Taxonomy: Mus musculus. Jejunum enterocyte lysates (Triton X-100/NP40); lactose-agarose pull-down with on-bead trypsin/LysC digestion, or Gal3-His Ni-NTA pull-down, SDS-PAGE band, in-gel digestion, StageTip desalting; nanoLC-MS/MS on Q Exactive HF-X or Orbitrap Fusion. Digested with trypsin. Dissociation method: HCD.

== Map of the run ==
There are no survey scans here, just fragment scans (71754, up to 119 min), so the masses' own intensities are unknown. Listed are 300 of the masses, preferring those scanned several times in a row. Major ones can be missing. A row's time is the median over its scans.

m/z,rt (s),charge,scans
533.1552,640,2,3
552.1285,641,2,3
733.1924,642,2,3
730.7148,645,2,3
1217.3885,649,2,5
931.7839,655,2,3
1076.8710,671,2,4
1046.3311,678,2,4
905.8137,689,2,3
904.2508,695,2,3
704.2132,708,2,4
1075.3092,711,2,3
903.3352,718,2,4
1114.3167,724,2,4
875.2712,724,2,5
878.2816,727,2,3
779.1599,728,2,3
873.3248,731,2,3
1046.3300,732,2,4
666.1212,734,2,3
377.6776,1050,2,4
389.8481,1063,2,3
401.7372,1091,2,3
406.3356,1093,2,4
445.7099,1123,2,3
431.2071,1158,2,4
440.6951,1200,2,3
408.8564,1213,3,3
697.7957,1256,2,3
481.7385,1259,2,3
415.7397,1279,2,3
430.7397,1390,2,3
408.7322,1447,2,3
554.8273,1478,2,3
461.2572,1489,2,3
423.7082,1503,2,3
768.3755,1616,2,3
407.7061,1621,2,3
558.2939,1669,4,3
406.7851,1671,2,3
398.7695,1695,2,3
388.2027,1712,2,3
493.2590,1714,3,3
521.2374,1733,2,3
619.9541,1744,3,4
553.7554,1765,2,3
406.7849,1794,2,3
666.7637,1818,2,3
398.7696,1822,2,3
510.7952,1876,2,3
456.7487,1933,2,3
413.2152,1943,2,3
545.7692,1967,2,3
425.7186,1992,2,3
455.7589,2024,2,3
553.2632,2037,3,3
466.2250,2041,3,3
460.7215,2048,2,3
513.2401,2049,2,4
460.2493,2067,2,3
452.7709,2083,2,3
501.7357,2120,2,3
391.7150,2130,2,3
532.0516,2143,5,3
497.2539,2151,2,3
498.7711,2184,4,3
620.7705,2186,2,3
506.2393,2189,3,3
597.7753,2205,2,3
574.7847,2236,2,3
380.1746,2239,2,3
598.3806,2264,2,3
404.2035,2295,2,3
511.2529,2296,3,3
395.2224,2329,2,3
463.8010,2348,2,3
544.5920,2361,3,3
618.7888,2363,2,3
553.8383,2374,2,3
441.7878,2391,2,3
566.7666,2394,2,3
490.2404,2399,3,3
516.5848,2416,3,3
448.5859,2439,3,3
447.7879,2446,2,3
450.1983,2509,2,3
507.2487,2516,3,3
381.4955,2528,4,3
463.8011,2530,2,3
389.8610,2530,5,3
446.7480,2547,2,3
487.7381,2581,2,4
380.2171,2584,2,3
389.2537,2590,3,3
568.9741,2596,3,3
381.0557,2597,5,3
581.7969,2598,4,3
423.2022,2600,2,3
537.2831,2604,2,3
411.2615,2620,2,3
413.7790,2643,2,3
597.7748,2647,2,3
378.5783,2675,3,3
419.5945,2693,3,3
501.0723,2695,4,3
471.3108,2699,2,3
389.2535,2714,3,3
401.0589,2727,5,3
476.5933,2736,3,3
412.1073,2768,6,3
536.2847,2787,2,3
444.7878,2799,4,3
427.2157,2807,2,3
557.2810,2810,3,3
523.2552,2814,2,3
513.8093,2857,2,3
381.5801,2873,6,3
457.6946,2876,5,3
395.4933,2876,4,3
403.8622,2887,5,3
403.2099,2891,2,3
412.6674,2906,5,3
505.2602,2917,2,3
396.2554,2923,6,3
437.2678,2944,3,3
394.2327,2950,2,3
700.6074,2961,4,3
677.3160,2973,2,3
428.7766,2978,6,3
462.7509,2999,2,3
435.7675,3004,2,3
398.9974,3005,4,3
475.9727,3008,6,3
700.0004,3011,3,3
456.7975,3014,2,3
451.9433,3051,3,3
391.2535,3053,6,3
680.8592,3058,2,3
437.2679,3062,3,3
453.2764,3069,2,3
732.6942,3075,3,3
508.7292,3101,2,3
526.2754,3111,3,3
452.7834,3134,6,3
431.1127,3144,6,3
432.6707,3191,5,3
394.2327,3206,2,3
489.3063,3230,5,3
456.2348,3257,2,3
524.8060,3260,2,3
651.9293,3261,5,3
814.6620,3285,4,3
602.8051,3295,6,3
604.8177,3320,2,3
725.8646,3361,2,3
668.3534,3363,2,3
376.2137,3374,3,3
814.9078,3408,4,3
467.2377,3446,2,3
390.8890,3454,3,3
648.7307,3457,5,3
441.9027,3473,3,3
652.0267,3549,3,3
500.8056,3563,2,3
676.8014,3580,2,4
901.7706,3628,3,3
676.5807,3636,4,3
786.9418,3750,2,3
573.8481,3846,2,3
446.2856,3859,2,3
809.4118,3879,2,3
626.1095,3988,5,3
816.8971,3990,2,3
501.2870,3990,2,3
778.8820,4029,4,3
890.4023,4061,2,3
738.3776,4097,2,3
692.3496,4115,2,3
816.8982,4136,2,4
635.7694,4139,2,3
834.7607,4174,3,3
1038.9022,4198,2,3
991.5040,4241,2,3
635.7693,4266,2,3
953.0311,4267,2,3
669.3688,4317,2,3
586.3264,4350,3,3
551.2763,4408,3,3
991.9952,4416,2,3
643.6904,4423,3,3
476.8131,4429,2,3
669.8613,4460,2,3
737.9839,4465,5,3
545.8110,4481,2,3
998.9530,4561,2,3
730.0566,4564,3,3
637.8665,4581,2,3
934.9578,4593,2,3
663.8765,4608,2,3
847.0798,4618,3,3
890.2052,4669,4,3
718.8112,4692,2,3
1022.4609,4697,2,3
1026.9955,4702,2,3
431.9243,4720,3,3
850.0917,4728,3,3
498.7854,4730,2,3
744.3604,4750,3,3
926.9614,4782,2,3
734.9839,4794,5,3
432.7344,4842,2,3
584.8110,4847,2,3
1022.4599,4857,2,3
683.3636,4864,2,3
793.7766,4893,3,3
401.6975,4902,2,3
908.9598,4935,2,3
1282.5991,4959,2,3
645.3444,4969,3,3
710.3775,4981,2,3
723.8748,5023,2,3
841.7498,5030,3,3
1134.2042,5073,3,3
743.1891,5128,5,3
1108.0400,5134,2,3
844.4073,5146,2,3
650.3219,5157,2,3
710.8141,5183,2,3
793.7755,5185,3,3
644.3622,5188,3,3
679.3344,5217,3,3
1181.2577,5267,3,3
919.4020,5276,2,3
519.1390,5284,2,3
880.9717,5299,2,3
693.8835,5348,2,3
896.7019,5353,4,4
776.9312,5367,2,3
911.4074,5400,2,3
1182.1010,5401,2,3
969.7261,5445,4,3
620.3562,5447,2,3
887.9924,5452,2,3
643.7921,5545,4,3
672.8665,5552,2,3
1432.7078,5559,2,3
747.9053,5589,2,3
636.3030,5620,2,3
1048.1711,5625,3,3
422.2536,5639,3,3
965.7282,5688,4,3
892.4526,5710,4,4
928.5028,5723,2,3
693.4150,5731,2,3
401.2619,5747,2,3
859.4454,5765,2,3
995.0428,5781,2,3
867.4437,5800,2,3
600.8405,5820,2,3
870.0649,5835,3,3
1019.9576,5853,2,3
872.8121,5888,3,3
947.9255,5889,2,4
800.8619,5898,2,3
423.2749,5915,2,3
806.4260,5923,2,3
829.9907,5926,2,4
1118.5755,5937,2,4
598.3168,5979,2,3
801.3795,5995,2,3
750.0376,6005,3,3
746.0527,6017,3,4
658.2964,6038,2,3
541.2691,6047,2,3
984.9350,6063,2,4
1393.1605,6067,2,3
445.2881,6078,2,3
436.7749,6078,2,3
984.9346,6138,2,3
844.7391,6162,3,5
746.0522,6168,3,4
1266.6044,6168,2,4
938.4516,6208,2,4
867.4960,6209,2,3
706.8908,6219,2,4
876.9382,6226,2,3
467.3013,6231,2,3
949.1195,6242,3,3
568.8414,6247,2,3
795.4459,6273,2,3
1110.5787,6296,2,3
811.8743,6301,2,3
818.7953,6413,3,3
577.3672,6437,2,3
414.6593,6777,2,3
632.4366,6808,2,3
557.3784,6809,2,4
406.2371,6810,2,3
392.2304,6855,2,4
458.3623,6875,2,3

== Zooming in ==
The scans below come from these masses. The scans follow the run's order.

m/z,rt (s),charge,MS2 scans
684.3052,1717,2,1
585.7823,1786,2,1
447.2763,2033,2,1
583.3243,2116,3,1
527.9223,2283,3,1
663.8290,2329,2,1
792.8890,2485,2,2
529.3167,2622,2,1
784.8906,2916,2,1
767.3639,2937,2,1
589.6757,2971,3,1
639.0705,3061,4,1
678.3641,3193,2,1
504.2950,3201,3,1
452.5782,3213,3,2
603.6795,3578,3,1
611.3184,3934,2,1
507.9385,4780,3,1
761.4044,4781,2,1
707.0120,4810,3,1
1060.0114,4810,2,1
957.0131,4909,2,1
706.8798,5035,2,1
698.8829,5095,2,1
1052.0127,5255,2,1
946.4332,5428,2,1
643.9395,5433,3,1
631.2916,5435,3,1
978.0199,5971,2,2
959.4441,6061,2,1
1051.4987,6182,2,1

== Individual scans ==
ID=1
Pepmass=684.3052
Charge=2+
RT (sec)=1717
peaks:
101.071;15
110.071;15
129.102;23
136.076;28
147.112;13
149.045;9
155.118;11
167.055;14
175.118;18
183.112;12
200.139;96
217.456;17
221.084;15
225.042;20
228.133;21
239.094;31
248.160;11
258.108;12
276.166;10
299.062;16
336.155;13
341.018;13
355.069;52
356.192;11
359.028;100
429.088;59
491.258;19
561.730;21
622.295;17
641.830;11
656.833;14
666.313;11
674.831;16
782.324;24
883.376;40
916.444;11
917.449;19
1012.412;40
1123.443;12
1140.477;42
Fragment assignments: 175.118: y1, 276.166: y2, 491.258: y4, 622.295: y5, 782.324: y6, 883.376: y7, 1012.412: y8, 1140.477: y9, 228.133: b2, 356.192: b3, 1123.443: y9-NH3, 561.730: y9-H2O^2+, 200.139: a2, 101.071: immonium Q
Interpretation: NIQETC[Carbamidomethyl]MSQTR
Confidence: high

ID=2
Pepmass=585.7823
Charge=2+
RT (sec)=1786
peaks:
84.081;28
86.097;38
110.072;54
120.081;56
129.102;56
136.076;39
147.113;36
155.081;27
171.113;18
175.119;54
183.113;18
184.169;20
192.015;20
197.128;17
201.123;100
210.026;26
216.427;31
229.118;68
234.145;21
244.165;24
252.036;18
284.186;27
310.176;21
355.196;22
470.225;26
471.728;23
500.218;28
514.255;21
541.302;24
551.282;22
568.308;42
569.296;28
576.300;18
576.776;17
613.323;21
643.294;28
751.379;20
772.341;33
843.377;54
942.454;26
Fragment assignments: 175.119: y1, 514.255: y4, 643.294: y5, 772.341: y6, 843.377: y7, 942.454: y8, 471.728: y8^2+, 229.118: b2, 310.176: b3-H2O, 201.123: a2, 576.776: precursor-H2O^2+, 110.072: immonium H
Interpretation: EVVAEEMAHR
Confidence: high

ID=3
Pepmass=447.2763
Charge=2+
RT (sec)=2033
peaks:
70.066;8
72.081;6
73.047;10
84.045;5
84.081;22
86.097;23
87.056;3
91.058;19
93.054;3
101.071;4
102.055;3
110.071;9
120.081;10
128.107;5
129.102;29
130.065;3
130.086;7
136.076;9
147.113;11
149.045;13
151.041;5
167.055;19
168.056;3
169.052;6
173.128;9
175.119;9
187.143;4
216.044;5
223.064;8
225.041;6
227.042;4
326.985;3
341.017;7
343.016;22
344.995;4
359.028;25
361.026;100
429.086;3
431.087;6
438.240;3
Fragment assignments: 147.113: y1, 129.102: y1-H2O, 130.086: y1-NH3, 84.081: immonium K-NH3, 86.097: immonium L/I, 120.081: immonium F
Interpretation: KFLTLGSK
Confidence: low

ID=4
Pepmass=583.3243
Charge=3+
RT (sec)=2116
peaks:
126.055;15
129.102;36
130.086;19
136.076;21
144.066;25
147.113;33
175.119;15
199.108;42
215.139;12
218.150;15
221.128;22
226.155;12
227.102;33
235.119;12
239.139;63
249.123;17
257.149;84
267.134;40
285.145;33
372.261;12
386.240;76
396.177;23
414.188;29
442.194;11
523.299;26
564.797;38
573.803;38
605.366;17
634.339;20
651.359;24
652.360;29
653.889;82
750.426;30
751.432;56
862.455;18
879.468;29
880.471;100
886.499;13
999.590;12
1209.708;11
Fragment assignments: 147.113: y1, 372.261: y3, 886.499: y7, 999.590: y8, 605.366: y10^2+, 653.889: y11^2+, 227.102: b2, 442.194: b4, 129.102: y1-H2O, 130.086: y1-NH3, 199.108: a2
Interpretation: [Delta:H(2)C(2)]-EATNPPIIQEEKPKK
Confidence: medium

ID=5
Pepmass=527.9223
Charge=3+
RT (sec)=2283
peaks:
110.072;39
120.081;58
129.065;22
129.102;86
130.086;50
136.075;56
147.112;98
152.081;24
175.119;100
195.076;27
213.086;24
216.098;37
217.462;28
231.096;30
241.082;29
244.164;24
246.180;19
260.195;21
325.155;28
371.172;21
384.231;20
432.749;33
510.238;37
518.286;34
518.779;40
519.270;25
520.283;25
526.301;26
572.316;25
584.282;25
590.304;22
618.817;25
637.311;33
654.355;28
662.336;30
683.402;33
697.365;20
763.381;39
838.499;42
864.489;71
Fragment assignments: 147.112: y1, 526.301: y4, 654.355: y5, 384.231: y6^2+, 864.489: y7, 432.749: y7^2+, 590.304: y11^2+, 618.817: y12^2+, 662.336: y13^2+, 129.102: y1-H2O, 130.086: y1-NH3, 241.082: b2-H2O, 231.096: a2, 110.072: immonium H
Interpretation: EESGGGSNPLQHLEK
Confidence: high

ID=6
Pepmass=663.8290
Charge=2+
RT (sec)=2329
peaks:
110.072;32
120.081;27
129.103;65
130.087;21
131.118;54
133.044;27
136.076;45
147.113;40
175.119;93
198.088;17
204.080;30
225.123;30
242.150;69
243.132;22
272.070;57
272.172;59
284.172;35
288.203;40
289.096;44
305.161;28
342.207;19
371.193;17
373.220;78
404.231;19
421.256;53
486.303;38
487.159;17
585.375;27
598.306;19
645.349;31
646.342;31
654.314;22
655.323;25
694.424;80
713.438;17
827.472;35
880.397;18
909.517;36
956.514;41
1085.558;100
Fragment assignments: 147.113: y1, 284.172: y2, 694.424: y6, 909.517: y8, 129.103: y1-H2O, 130.087: y1-NH3, 272.070: b2-H2O, 487.159: b4-H2O, 655.323: precursor-NH3^2+, 110.072: immonium H, 133.044: immonium C(cam)
Interpretation: [Acetyl]-SC[Carbamidomethyl]QSQPSLLHK
Confidence: fairly high
Likely co-fragmented peptide: LQEENQVITPR (2+), giving 175.119: y1, 242.150: b2, 272.172: y2, 371.193: b3, 373.220: y3, 486.303: y4, 585.375: y5, 827.472: y7, 956.514: y8, 1085.558: y9

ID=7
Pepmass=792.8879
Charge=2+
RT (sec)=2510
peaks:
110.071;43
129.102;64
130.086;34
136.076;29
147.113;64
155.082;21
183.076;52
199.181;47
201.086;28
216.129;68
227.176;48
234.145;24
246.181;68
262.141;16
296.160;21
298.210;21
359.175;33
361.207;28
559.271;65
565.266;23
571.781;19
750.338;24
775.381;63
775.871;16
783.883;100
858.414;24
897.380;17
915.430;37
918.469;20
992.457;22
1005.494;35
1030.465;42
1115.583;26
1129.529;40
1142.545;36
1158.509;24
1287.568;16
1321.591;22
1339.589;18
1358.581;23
Fragment assignments: 147.113: y1, 246.181: y2, 361.207: y3, 918.469: y8, 1005.494: y9, 1142.545: y10, 571.781: y10^2+, 201.086: b2, 1339.589: b12, 129.102: y1-H2O, 130.086: y1-NH3, 183.076: b2-H2O, 296.160: b3-H2O, 1321.591: b12-H2O, 783.883: precursor-H2O^2+, 110.071: immonium H
Interpretation: [Acetyl]-SALEHSVQC[Carbamidomethyl]AVDVK
Confidence: medium

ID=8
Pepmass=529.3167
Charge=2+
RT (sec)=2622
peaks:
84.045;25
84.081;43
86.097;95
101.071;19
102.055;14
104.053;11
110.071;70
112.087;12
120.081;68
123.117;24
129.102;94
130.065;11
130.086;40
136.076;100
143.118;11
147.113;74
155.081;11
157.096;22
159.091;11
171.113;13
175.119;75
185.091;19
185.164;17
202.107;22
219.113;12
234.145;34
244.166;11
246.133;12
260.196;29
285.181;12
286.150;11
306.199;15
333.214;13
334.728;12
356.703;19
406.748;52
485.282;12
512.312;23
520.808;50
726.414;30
Fragment assignments: 175.119: y1, 286.150: y2-NH3, 306.199: y5-NH3^2+, 520.808: precursor-NH3^2+, 84.045: immonium Q-NH3, 86.097: immonium L/I, 101.071: immonium Q, 112.087: immonium R-NH3, 159.091: immonium W
Interpretation: RSWLIVQR
Confidence: low

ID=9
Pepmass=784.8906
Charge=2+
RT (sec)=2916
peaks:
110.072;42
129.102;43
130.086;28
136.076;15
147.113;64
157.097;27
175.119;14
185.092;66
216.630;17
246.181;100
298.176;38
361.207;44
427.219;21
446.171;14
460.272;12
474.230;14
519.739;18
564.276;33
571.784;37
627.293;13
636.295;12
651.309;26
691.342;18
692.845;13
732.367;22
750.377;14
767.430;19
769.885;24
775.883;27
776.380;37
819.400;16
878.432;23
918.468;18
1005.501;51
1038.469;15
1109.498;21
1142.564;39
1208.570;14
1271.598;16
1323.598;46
Fragment assignments: 147.113: y1, 246.181: y2, 361.207: y3, 460.272: y4, 691.342: y6, 819.400: y7, 918.468: y8, 1005.501: y9, 1142.564: y10, 571.784: y10^2+, 1271.598: y11, 692.845: y12^2+, 185.092: b2, 298.176: b3, 427.219: b4, 564.276: b5, 651.309: b6, 750.377: b7, 878.432: b8, 1038.469: b9, 519.739: b9^2+, 1109.498: b10, 1208.570: b11, 1323.598: b12, 129.102: y1-H2O, 130.086: y1-NH3, 627.293: y11-H2O^2+, 732.367: b7-H2O, 157.097: a2, 775.883: precursor-H2O^2+, 776.380: precursor-NH3^2+, 446.171: int. C[Carbamidomethyl]AVD, 110.072: immonium H
Interpretation: [Delta:H(2)C(2)]-SALEHSVQC[Carbamidomethyl]AVDVK
Confidence: medium

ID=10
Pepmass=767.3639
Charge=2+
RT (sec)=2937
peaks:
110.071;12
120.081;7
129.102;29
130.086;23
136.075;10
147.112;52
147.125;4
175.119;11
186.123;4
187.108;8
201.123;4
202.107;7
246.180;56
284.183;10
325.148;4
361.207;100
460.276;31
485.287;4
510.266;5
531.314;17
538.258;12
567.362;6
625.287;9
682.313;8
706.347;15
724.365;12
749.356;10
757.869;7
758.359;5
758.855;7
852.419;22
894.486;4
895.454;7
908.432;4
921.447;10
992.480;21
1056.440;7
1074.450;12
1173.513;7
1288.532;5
Fragment assignments: 147.112: y1, 246.180: y2, 361.207: y3, 460.276: y4, 531.314: y5, 682.313: y6, 538.258: b5, 625.287: b6, 724.365: b7, 852.419: b8, 1074.450: b10, 1173.513: b11, 1288.532: b12, 129.102: y1-H2O, 130.086: y1-NH3, 706.347: b7-H2O, 1056.440: b10-H2O, 510.266: a5, 758.359: precursor-H2O^2+, 758.855: precursor-NH3^2+, 187.108: int. SV, 110.071: immonium H
Interpretation: SALEHSVQC[Trioxidation]AVDVK
Confidence: fairly high

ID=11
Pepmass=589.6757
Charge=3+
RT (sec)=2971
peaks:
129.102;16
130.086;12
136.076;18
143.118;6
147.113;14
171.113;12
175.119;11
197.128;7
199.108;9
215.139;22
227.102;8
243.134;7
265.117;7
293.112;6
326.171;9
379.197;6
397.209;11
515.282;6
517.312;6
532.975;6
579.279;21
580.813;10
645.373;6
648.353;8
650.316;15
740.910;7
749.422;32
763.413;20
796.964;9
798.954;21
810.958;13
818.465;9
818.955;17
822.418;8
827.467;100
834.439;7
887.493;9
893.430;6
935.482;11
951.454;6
Fragment assignments: 147.113: y1, 749.422: y12^2+, 798.954: y13^2+, 532.975: y13^3+, 827.467: y14^2+, 171.113: b2, 810.958: b14^2+, 129.102: y1-H2O, 130.086: y1-NH3, 740.910: y12-NH3^2+, 818.465: y14-H2O^2+, 818.955: y14-NH3^2+, 143.118: a2, 215.139: int. EL-CO, 243.134: int. EL
Interpretation: LGVSIREELLRPQEK
Confidence: fairly high

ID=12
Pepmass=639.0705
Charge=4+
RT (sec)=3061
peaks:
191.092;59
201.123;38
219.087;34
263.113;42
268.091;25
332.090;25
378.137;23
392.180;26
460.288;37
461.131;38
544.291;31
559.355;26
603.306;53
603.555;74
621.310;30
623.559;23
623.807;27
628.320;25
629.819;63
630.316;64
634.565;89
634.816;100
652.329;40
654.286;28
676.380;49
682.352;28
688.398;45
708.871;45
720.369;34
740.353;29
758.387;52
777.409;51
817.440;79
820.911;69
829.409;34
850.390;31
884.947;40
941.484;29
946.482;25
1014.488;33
Fragment assignments: 559.355: y5, 688.398: y6, 817.440: y7, 544.291: y9^2+, 652.329: y11^2+, 708.871: y12^2+, 777.409: y13^2+, 820.911: y14^2+, 884.947: y15^2+, 941.484: y16^2+, 682.352: y17^3+, 758.387: y19^3+, 603.306: y20^4+, 1014.488: y17-NH3^2+, 263.113: b2-H2O, 378.137: b3-H2O, 654.286: b5-H2O, 634.565: precursor-H2O^4+, 634.816: precursor-NH3^4+, 201.123: int. IS, 392.180: int. DLY, 603.555: y20^4+ isotope
Interpretation: [Acetyl]-THDLYIQSHISENREEIEAVK
Confidence: fairly high

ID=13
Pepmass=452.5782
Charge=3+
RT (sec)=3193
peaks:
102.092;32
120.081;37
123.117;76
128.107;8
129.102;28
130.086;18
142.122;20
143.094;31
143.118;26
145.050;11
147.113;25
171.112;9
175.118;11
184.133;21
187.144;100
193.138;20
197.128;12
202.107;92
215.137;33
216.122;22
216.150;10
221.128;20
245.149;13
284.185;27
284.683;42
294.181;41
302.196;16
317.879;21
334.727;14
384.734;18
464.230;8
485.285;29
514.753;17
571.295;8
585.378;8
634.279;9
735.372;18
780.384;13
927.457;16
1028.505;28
Fragment assignments: 147.113: y1, 294.181: y2, 780.384: y6, 927.457: y7, 464.230: y7^2+, 1028.505: y8, 514.753: y8^2+, 571.295: y9^2+, 215.137: b2, 129.102: y1-H2O, 130.086: y1-NH3, 197.128: b2-H2O, 187.144: a2, 120.081: immonium F
Interpretation: ITITFQDKDFK
Confidence: high

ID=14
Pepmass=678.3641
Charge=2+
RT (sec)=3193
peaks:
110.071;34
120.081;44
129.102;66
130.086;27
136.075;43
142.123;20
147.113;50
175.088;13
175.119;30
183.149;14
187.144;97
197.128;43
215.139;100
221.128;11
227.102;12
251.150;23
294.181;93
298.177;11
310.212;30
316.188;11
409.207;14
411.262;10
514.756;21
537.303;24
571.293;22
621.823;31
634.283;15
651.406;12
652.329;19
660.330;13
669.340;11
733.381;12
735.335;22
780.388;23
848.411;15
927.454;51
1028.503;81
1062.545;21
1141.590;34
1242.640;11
Same neutral mass as scan 13, in a different charge state and at about the same time. The peaks in common include scan 13's b2, y1, y2, y6, y7, y8, y8^2+ and y9^2+.
Fragment assignments: 147.113: y1, 294.181: y2, 409.207: y3, 537.303: y4, 652.329: y5, 780.388: y6, 927.454: y7, 1028.503: y8, 514.756: y8^2+, 1141.590: y9, 571.293: y9^2+, 1242.640: y10, 621.823: y10^2+, 215.139: b2, 1062.545: b9, 129.102: y1-H2O, 130.086: y1-NH3, 197.128: b2-H2O, 310.212: b3-H2O, 411.262: b4-H2O, 187.144: a2, 298.177: int. TIT-H2O, 316.188: int. TIT, 120.081: immonium F
Interpretation: ITITFQDKDFK
Confidence: high

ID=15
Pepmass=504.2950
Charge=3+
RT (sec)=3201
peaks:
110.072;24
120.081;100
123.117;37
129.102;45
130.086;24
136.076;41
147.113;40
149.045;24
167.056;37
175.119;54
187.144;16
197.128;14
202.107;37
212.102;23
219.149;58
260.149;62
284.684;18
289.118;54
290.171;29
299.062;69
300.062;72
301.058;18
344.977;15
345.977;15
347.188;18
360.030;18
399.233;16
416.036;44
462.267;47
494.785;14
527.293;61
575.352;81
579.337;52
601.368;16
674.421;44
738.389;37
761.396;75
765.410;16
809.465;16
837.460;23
Fragment assignments: 175.119: y1, 462.267: y4, 575.352: y5, 674.421: y6, 399.233: b3, 527.293: b4, 738.389: b6, 837.460: b7, 809.465: a7
Interpretation: RLEQPNVVISLSR
Confidence: high

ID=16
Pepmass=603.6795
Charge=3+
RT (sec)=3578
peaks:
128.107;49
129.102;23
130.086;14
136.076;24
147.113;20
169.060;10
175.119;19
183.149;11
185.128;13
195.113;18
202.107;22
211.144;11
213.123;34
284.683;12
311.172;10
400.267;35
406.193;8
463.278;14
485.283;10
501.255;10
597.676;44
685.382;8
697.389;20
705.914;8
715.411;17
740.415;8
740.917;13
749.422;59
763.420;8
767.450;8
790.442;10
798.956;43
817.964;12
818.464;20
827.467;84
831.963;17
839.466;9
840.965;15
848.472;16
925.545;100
Fragment assignments: 147.113: y1, 749.422: y12^2+, 798.956: y13^2+, 827.467: y14^2+, 213.123: b2, 831.963: b14^2+, 129.102: y1-H2O, 130.086: y1-NH3, 697.389: y11-NH3^2+, 740.415: y12-H2O^2+, 790.442: y13-NH3^2+, 818.464: y14-H2O^2+, 195.113: b2-H2O, 128.107: a1, 185.128: a2, 597.676: precursor-H2O^3+, 740.917: y12-H2O^2+ isotope
Interpretation: [Acetyl]-LGVSIREELLRPQEK
Confidence: very low

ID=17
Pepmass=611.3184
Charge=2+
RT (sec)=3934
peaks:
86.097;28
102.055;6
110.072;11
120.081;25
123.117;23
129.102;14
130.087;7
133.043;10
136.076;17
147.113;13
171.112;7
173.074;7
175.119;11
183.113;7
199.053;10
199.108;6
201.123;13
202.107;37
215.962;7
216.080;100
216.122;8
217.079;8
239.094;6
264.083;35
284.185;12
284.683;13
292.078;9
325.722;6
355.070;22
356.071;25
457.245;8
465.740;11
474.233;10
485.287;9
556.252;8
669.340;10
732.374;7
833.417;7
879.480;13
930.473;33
Fragment assignments: 175.119: y1, 556.252: y4, 669.340: y5, 879.480: y7, 102.055: a1, 201.123: a2, 86.097: immonium L/I, 136.076: immonium Y
Interpretation: EVNPLLYSMR
Confidence: fairly high
Likely co-fragmented peptide: C[Carbamidomethyl]MPTFQFYK (2+), giving 147.113: y1, 292.078: b2, 457.245: y3, 732.374: y5, 833.417: y6, 930.473: y7

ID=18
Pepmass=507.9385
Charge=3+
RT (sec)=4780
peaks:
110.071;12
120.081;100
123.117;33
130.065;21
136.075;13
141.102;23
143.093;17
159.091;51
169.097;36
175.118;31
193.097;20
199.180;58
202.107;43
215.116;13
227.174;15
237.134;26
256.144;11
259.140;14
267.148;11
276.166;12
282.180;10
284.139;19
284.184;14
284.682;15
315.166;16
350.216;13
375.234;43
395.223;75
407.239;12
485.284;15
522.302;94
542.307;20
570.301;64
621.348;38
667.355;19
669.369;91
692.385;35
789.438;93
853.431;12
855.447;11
Fragment assignments: 175.118: y1, 276.166: y2, 375.234: y3, 522.302: y4, 669.369: y5, 855.447: y6, 237.134: b2, 350.216: b3, 407.239: b4, 570.301: b5, 667.355: b6, 853.431: b7, 259.140: y2-NH3, 542.307: a5, 256.144: int. PW-CO, 284.139: int. PW, 110.071: immonium H, 120.081: immonium F, 136.075: immonium Y, 159.091: immonium W
Interpretation: VHLGYPWFFVTR
Confidence: high

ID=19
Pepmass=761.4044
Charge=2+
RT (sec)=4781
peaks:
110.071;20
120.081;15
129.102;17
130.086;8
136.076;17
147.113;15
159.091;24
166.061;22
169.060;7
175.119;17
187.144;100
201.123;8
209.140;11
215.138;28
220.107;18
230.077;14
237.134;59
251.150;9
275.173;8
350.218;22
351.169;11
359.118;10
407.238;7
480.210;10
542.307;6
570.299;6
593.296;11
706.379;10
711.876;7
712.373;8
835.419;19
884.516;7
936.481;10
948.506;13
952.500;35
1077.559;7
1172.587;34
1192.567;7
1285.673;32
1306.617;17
The same neutral mass as scan 18, in a different charge state and at about the same time. Shared peaks include that scan's b2, b3, b4, b5 and y1.
Fragment assignments: 175.119: y1, 952.500: y7, 1172.587: y9, 1285.673: y10, 711.876: y11^2+, 237.134: b2, 350.218: b3, 407.238: b4, 570.299: b5, 835.419: b7-H2O, 209.140: a2, 542.307: a5, 201.123: int. VT, 251.150: int. HL, 110.071: immonium H, 120.081: immonium F, 136.076: immonium Y, 159.091: immonium W, 712.373: y11^2+ isotope
Interpretation: VHLGYPWFFVTR
Confidence: high
Likely co-fragmented peptide: TLNDELEIIEGM[Oxidation]K (2+), giving 147.113: y1, 215.138: b2, 351.169: y3, 480.210: y4, 593.296: y5, 706.379: y6, 948.506: y8, 1192.567: y10, 1306.617: y11

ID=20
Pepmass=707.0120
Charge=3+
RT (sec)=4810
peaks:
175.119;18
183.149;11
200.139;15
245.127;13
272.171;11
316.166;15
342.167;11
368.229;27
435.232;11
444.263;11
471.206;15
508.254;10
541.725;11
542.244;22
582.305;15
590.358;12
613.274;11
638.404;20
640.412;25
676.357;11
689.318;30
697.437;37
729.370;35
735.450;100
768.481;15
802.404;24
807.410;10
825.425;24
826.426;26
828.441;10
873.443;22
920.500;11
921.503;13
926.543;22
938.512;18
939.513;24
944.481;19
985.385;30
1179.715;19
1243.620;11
Fragment assignments: 175.119: y1, 272.171: y2, 435.232: y3, 582.305: y4, 729.370: y5, 828.441: y6, 1243.620: y10
Interpretation: QLVSSM[Oxidation]DVAETNVFFYPR
Confidence: fairly high

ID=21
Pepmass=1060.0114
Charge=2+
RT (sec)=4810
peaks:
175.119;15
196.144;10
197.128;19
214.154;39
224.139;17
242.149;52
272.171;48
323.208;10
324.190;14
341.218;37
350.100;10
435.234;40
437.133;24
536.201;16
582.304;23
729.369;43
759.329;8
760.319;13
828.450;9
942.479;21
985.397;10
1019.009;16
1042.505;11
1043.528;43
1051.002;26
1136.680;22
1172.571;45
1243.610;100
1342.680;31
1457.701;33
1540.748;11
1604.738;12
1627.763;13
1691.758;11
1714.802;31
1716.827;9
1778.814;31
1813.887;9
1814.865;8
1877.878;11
The same neutral mass as scan 20, in a different charge state and at about the same time. The peaks in common include scan 20's y1, y2, y3, y4, y5 and y10.
Fragment assignments: 175.119: y1, 272.171: y2, 435.234: y3, 582.304: y4, 729.369: y5, 942.479: y7, 1043.528: y8, 1172.571: y9, 1243.610: y10, 1342.680: y11, 1457.701: y12, 1604.738: y13, 1691.758: y14, 1778.814: y15, 1877.878: y16, 242.149: b2, 341.218: b3, 1540.748: y13-CH4SO, 1627.763: y14-CH4SO, 1714.802: y15-CH4SO, 224.139: b2-H2O, 323.208: b3-H2O, 324.190: b3-NH3, 759.329: b7-H2O, 760.319: b7-NH3, 214.154: a2, 1051.002: precursor-H2O^2+, 350.100: int. SM[Oxidation]D, 437.133: int. SSM[Oxidation]D
Interpretation: QLVSSM[Oxidation]DVAETNVFFYPR
Confidence: high

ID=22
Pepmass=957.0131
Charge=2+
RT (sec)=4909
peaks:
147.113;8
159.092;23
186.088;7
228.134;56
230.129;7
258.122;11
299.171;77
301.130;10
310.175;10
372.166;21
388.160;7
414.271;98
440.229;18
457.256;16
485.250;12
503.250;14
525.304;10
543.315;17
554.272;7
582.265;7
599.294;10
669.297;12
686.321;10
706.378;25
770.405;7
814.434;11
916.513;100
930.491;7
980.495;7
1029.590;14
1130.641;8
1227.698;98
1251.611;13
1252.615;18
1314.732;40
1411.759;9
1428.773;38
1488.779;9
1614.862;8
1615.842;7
Fragment assignments: 147.113: y1, 414.271: y4, 543.315: y5, 706.378: y6, 916.513: y8, 1029.590: y9, 1130.641: y10, 1227.698: y11, 1314.732: y12, 1428.773: y13, 1614.862: y14, 228.134: b2, 299.171: b3, 485.250: b4, 599.294: b5, 686.321: b6, 525.304: y5-H2O, 1411.759: y13-NH3, 582.265: b5-NH3, 669.297: b6-NH3, 457.256: a4, 186.088: int. NA, 230.129: int. AW-CO, 258.122: int. AW, 301.130: int. WN, 372.166: int. NAW, 388.160: int. WNS, 503.250: int. PIYE, 159.092: immonium W
Interpretation: INAWNSPTLPIYEPGLK
Confidence: high

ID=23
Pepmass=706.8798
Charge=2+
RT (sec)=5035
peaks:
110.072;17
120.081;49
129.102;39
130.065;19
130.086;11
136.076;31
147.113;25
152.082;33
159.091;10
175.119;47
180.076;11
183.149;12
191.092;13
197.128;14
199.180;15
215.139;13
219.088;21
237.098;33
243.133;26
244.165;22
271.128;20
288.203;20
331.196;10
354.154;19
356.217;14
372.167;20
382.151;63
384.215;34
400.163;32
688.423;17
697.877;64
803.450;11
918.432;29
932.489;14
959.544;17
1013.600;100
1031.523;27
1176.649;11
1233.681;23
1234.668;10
Fragment assignments: 175.119: y1, 688.423: y6, 803.450: y7, 1013.600: y9, 1176.649: y10, 1233.681: y11, 180.076: b1, 237.098: b2, 400.163: b3, 219.088: b2-H2O, 382.151: b3-H2O, 152.082: a1, 372.167: a3, 697.877: precursor-H2O^2+, 110.072: immonium H, 136.076: immonium Y
Interpretation: [Acetyl]-HGYPIDLLLSSR
Confidence: fairly high

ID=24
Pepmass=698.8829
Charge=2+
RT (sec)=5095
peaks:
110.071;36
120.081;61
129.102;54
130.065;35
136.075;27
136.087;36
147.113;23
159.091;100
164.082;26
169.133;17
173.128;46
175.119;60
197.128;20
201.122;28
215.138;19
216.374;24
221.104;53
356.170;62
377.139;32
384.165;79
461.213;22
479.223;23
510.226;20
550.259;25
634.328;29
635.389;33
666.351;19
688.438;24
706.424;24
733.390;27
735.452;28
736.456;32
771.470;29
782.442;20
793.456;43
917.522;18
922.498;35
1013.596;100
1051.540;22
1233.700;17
Fragment assignments: 175.119: y1, 688.438: y6, 1013.596: y9, 1233.700: y11, 164.082: b1, 221.104: b2, 384.165: b3, 136.087: a1, 356.170: a3, 110.071: immonium H, 136.075: immonium Y
Interpretation: [Delta:H(2)C(2)]-HGYPIDLLLSSR
Confidence: very low

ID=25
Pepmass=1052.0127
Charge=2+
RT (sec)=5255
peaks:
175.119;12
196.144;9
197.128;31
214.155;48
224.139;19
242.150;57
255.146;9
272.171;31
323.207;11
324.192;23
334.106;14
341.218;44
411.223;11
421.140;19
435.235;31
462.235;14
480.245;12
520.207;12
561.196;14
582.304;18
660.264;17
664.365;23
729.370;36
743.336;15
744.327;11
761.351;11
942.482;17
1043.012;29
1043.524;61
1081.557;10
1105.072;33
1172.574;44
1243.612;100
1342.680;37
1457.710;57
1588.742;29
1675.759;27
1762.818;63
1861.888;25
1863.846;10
Relative to scan 21, this peptide measures about 16.00 Da lighter. The peaks in common include that scan's y4, y5, y7, y8, y9, y10, y11 and y12. Shifted by that mass: scan 21's y13 to 1588.742, y15 to 1762.818, y16 to 1861.888.
Fragment assignments: 175.119: y1, 272.171: y2, 435.235: y3, 582.304: y4, 729.370: y5, 942.482: y7, 1043.524: y8, 1172.574: y9, 1243.612: y10, 1342.680: y11, 1457.710: y12, 1588.742: y13, 1762.818: y15, 1861.888: y16, 242.150: b2, 341.218: b3, 761.351: b7, 255.146: y2-NH3, 224.139: b2-H2O, 323.207: b3-H2O, 324.192: b3-NH3, 411.223: b4-NH3, 743.336: b7-H2O, 744.327: b7-NH3, 214.155: a2, 1043.012: precursor-H2O^2+, 334.106: int. SMD, 421.140: int. SSMD, 462.235: int. TNVF
Interpretation: QLVSSMDVAETNVFFYPR
Confidence: high

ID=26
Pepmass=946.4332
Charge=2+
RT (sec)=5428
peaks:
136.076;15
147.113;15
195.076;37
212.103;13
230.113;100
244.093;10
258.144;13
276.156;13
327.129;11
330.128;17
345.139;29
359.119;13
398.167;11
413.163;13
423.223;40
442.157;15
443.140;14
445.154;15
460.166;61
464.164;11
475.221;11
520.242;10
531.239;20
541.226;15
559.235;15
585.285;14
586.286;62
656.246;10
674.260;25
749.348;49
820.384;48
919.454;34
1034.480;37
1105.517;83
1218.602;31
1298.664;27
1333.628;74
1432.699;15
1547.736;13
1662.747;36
Fragment assignments: 147.113: y1, 276.156: y2, 423.223: y3, 586.286: y4, 749.348: y5, 820.384: y6, 919.454: y7, 1034.480: y8, 1105.517: y9, 1218.602: y10, 1333.628: y11, 1432.699: y12, 1547.736: y13, 1662.747: y14, 230.113: b2, 345.139: b3, 460.166: b4, 559.235: b5, 674.260: b6, 258.144: y2-H2O, 212.103: b2-H2O, 327.129: b3-H2O, 442.157: b4-H2O, 443.140: b4-NH3, 541.226: b5-H2O, 656.246: b6-H2O, 531.239: a5, 244.093: int. QD, 330.128: int. DDV, 359.119: int. QDD, 398.167: int. AYY, 445.154: int. DDVD, 136.076: immonium Y
Interpretation: TQDDVDIADVAYYFEK
Confidence: high

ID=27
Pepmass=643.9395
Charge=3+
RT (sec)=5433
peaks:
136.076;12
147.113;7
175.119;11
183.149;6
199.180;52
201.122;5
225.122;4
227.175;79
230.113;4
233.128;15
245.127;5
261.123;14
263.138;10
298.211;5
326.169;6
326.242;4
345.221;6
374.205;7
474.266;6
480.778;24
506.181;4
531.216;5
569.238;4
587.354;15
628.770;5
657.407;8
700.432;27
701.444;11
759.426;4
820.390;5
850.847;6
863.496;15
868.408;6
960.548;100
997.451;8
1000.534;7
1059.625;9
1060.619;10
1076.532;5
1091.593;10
Fragment assignments: none
Interpretation: none found

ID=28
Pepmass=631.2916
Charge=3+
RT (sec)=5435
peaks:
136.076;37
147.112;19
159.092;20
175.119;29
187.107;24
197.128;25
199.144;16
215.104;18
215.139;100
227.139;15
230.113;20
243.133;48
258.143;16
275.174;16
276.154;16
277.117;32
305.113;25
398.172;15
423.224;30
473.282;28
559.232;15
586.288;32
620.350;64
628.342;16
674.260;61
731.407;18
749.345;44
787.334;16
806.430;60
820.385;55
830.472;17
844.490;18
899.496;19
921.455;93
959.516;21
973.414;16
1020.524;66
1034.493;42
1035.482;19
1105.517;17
The same neutral mass as scan 26, at another charge and at about the same time. The peaks in common include scan 26's y1, y2, y3, y4, y5, y6, y8 and y9.
Fragment assignments: 147.112: y1, 276.154: y2, 423.224: y3, 586.288: y4, 749.345: y5, 820.385: y6, 1034.493: y8, 1105.517: y9, 230.113: b2, 559.232: b5, 674.260: b6, 787.334: b7, 973.414: b9, 258.143: y2-H2O, 398.172: int. AYY, 136.076: immonium Y
Interpretation: TQDDVDIADVAYYFEK
Confidence: high
Likely co-fragmented peptide: EIVDWFNALR (2+), giving 175.119: y1, 243.133: b2, 473.282: y4, 620.350: y5, 806.430: y6, 921.455: y7, 1020.524: y8

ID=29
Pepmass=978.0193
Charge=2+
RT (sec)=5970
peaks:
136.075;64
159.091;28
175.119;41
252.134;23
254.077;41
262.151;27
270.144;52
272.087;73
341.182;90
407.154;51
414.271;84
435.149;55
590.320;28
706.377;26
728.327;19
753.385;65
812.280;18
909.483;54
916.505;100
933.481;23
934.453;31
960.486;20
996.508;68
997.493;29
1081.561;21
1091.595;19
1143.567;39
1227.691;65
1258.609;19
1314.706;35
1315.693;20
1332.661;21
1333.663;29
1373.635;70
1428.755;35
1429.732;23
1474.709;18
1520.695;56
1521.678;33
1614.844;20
Against scan 22, this peptide measures about 42.01 Da heavier. Recurring here: that scan's y4, y6, y8, y11, y12, y13 and y14. Moved by the same mass: scan 22's b2 to 270.144, b3 to 341.182, b6 to 728.327.
Fragment assignments: 414.271: y4, 706.377: y6, 916.505: y8, 1227.691: y11, 1314.706: y12, 1428.755: y13, 1614.844: y14, 270.144: b2, 341.182: b3, 728.327: b6, 252.134: b2-H2O, 136.075: immonium Y, 159.091: immonium W
Interpretation: [Acetyl]-INAWNSPTLPIYEPGLK
Confidence: fairly high

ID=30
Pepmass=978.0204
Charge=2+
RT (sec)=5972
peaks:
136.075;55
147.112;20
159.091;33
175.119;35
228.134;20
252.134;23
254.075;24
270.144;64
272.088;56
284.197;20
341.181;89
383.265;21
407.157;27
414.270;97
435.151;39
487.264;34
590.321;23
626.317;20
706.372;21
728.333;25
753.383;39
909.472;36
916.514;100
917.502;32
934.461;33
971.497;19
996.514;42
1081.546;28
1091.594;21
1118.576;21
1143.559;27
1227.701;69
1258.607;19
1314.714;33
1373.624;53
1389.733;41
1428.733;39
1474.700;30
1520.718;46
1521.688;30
The same precursor as scan 29 and at about the same time. The peaks in common include that scan's b2, b3, b6, y4, y6, y8, y11 and y12.
Fragment assignments: 147.112: y1, 414.270: y4, 706.372: y6, 916.514: y8, 1227.701: y11, 1314.714: y12, 270.144: b2, 341.181: b3, 728.333: b6, 252.134: b2-H2O, 136.075: immonium Y, 159.091: immonium W
Interpretation: [Acetyl]-INAWNSPTLPIYEPGLK
Confidence: fairly high

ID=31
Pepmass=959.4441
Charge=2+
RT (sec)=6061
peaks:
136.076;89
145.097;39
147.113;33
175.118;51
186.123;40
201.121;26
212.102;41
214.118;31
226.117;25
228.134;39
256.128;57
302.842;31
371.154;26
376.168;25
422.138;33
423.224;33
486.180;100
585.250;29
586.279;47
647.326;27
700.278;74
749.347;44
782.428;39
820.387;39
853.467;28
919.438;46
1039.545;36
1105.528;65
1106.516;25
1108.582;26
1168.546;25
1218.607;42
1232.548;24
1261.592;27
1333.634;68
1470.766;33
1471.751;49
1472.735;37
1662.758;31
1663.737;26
Relative to scan 28, the neutral mass is about 26.02 Da heavier. Recurring here: scan 28's y1, y3, y4, y5, y6 and y9. Moved by the same mass: scan 28's b2 to 256.128, b5 to 585.250, b6 to 700.278.
Fragment assignments: 147.113: y1, 423.224: y3, 586.279: y4, 749.347: y5, 820.387: y6, 919.438: y7, 1105.528: y9, 1218.607: y10, 1333.634: y11, 1662.758: y14, 256.128: b2, 371.154: b3, 486.180: b4, 585.250: b5, 700.278: b6, 228.134: a2, 136.076: immonium Y
Interpretation: [Delta:H(2)C(2)]-TQDDVDIADVAYYFEK
Confidence: fairly high

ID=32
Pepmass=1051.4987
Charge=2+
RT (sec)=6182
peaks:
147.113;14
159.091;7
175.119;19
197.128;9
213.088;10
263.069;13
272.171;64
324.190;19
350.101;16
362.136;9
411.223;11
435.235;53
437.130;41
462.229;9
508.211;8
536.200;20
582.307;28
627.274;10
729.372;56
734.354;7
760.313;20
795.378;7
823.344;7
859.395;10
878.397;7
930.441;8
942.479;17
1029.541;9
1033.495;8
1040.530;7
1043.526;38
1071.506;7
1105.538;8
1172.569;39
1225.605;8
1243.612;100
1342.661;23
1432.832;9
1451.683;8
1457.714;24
Compared with scan 21, this peptide measures about 17.03 Da lighter. Recurring here: that scan's y4, y5, y7, y8, y9, y10, y11 and y12. Shifted by that mass: scan 21's b3 to 324.190.
Fragment assignments: 175.119: y1, 272.171: y2, 435.235: y3, 582.307: y4, 729.372: y5, 942.479: y7, 1043.526: y8, 1172.569: y9, 1243.612: y10, 1342.661: y11, 1457.714: y12, 324.190: b3, 411.223: b4, 760.313: b7, 859.395: b8, 930.441: b9, 1225.605: y10-H2O, 627.274: b6-H2O, 197.128: a2, 263.069: int. M[Oxidation]D, 350.101: int. SM[Oxidation]D, 362.136: int. M[Oxidation]DV, 437.130: int. SSM[Oxidation]D
Interpretation: [Gln->pyro-Glu]-QLVSSM[Oxidation]DVAETNVFFYPR
Confidence: high

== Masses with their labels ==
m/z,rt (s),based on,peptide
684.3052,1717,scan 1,NIQETC[Carbamidomethyl]MSQTR
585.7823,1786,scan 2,EVVAEEMAHR
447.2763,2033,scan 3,KFLTLGSK (uncertain)
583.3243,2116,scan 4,[Delta:H(2)C(2)]-EATNPPIIQEEKPKK (uncertain)
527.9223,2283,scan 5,EESGGGSNPLQHLEK
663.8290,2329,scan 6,[Acetyl]-SC[Carbamidomethyl]QSQPSLLHK
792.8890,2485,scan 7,[Acetyl]-SALEHSVQC[Carbamidomethyl]AVDVK (uncertain)
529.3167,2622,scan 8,RSWLIVQR (uncertain)
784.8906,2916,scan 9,[Delta:H(2)C(2)]-SALEHSVQC[Carbamidomethyl]AVDVK (uncertain)
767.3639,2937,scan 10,SALEHSVQC[Trioxidation]AVDVK
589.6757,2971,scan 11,LGVSIREELLRPQEK
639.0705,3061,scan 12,[Acetyl]-THDLYIQSHISENREEIEAVK
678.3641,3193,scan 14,ITITFQDKDFK
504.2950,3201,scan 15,RLEQPNVVISLSR
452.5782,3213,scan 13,ITITFQDKDFK
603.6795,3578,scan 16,[Acetyl]-LGVSIREELLRPQEK (only a guess)
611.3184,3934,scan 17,EVNPLLYSMR
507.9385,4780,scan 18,VHLGYPWFFVTR
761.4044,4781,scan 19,VHLGYPWFFVTR
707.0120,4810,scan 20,QLVSSM[Oxidation]DVAETNVFFYPR
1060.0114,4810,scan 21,QLVSSM[Oxidation]DVAETNVFFYPR
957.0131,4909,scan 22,INAWNSPTLPIYEPGLK
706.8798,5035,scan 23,[Acetyl]-HGYPIDLLLSSR
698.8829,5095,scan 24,[Delta:H(2)C(2)]-HGYPIDLLLSSR (only a guess)
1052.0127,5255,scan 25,QLVSSMDVAETNVFFYPR
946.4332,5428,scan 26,TQDDVDIADVAYYFEK
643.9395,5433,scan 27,not assigned
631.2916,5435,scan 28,TQDDVDIADVAYYFEK
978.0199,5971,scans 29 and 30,[Acetyl]-INAWNSPTLPIYEPGLK
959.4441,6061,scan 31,[Delta:H(2)C(2)]-TQDDVDIADVAYYFEK
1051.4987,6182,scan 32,[Gln->pyro-Glu]-QLVSSM[Oxidation]DVAETNVFFYPR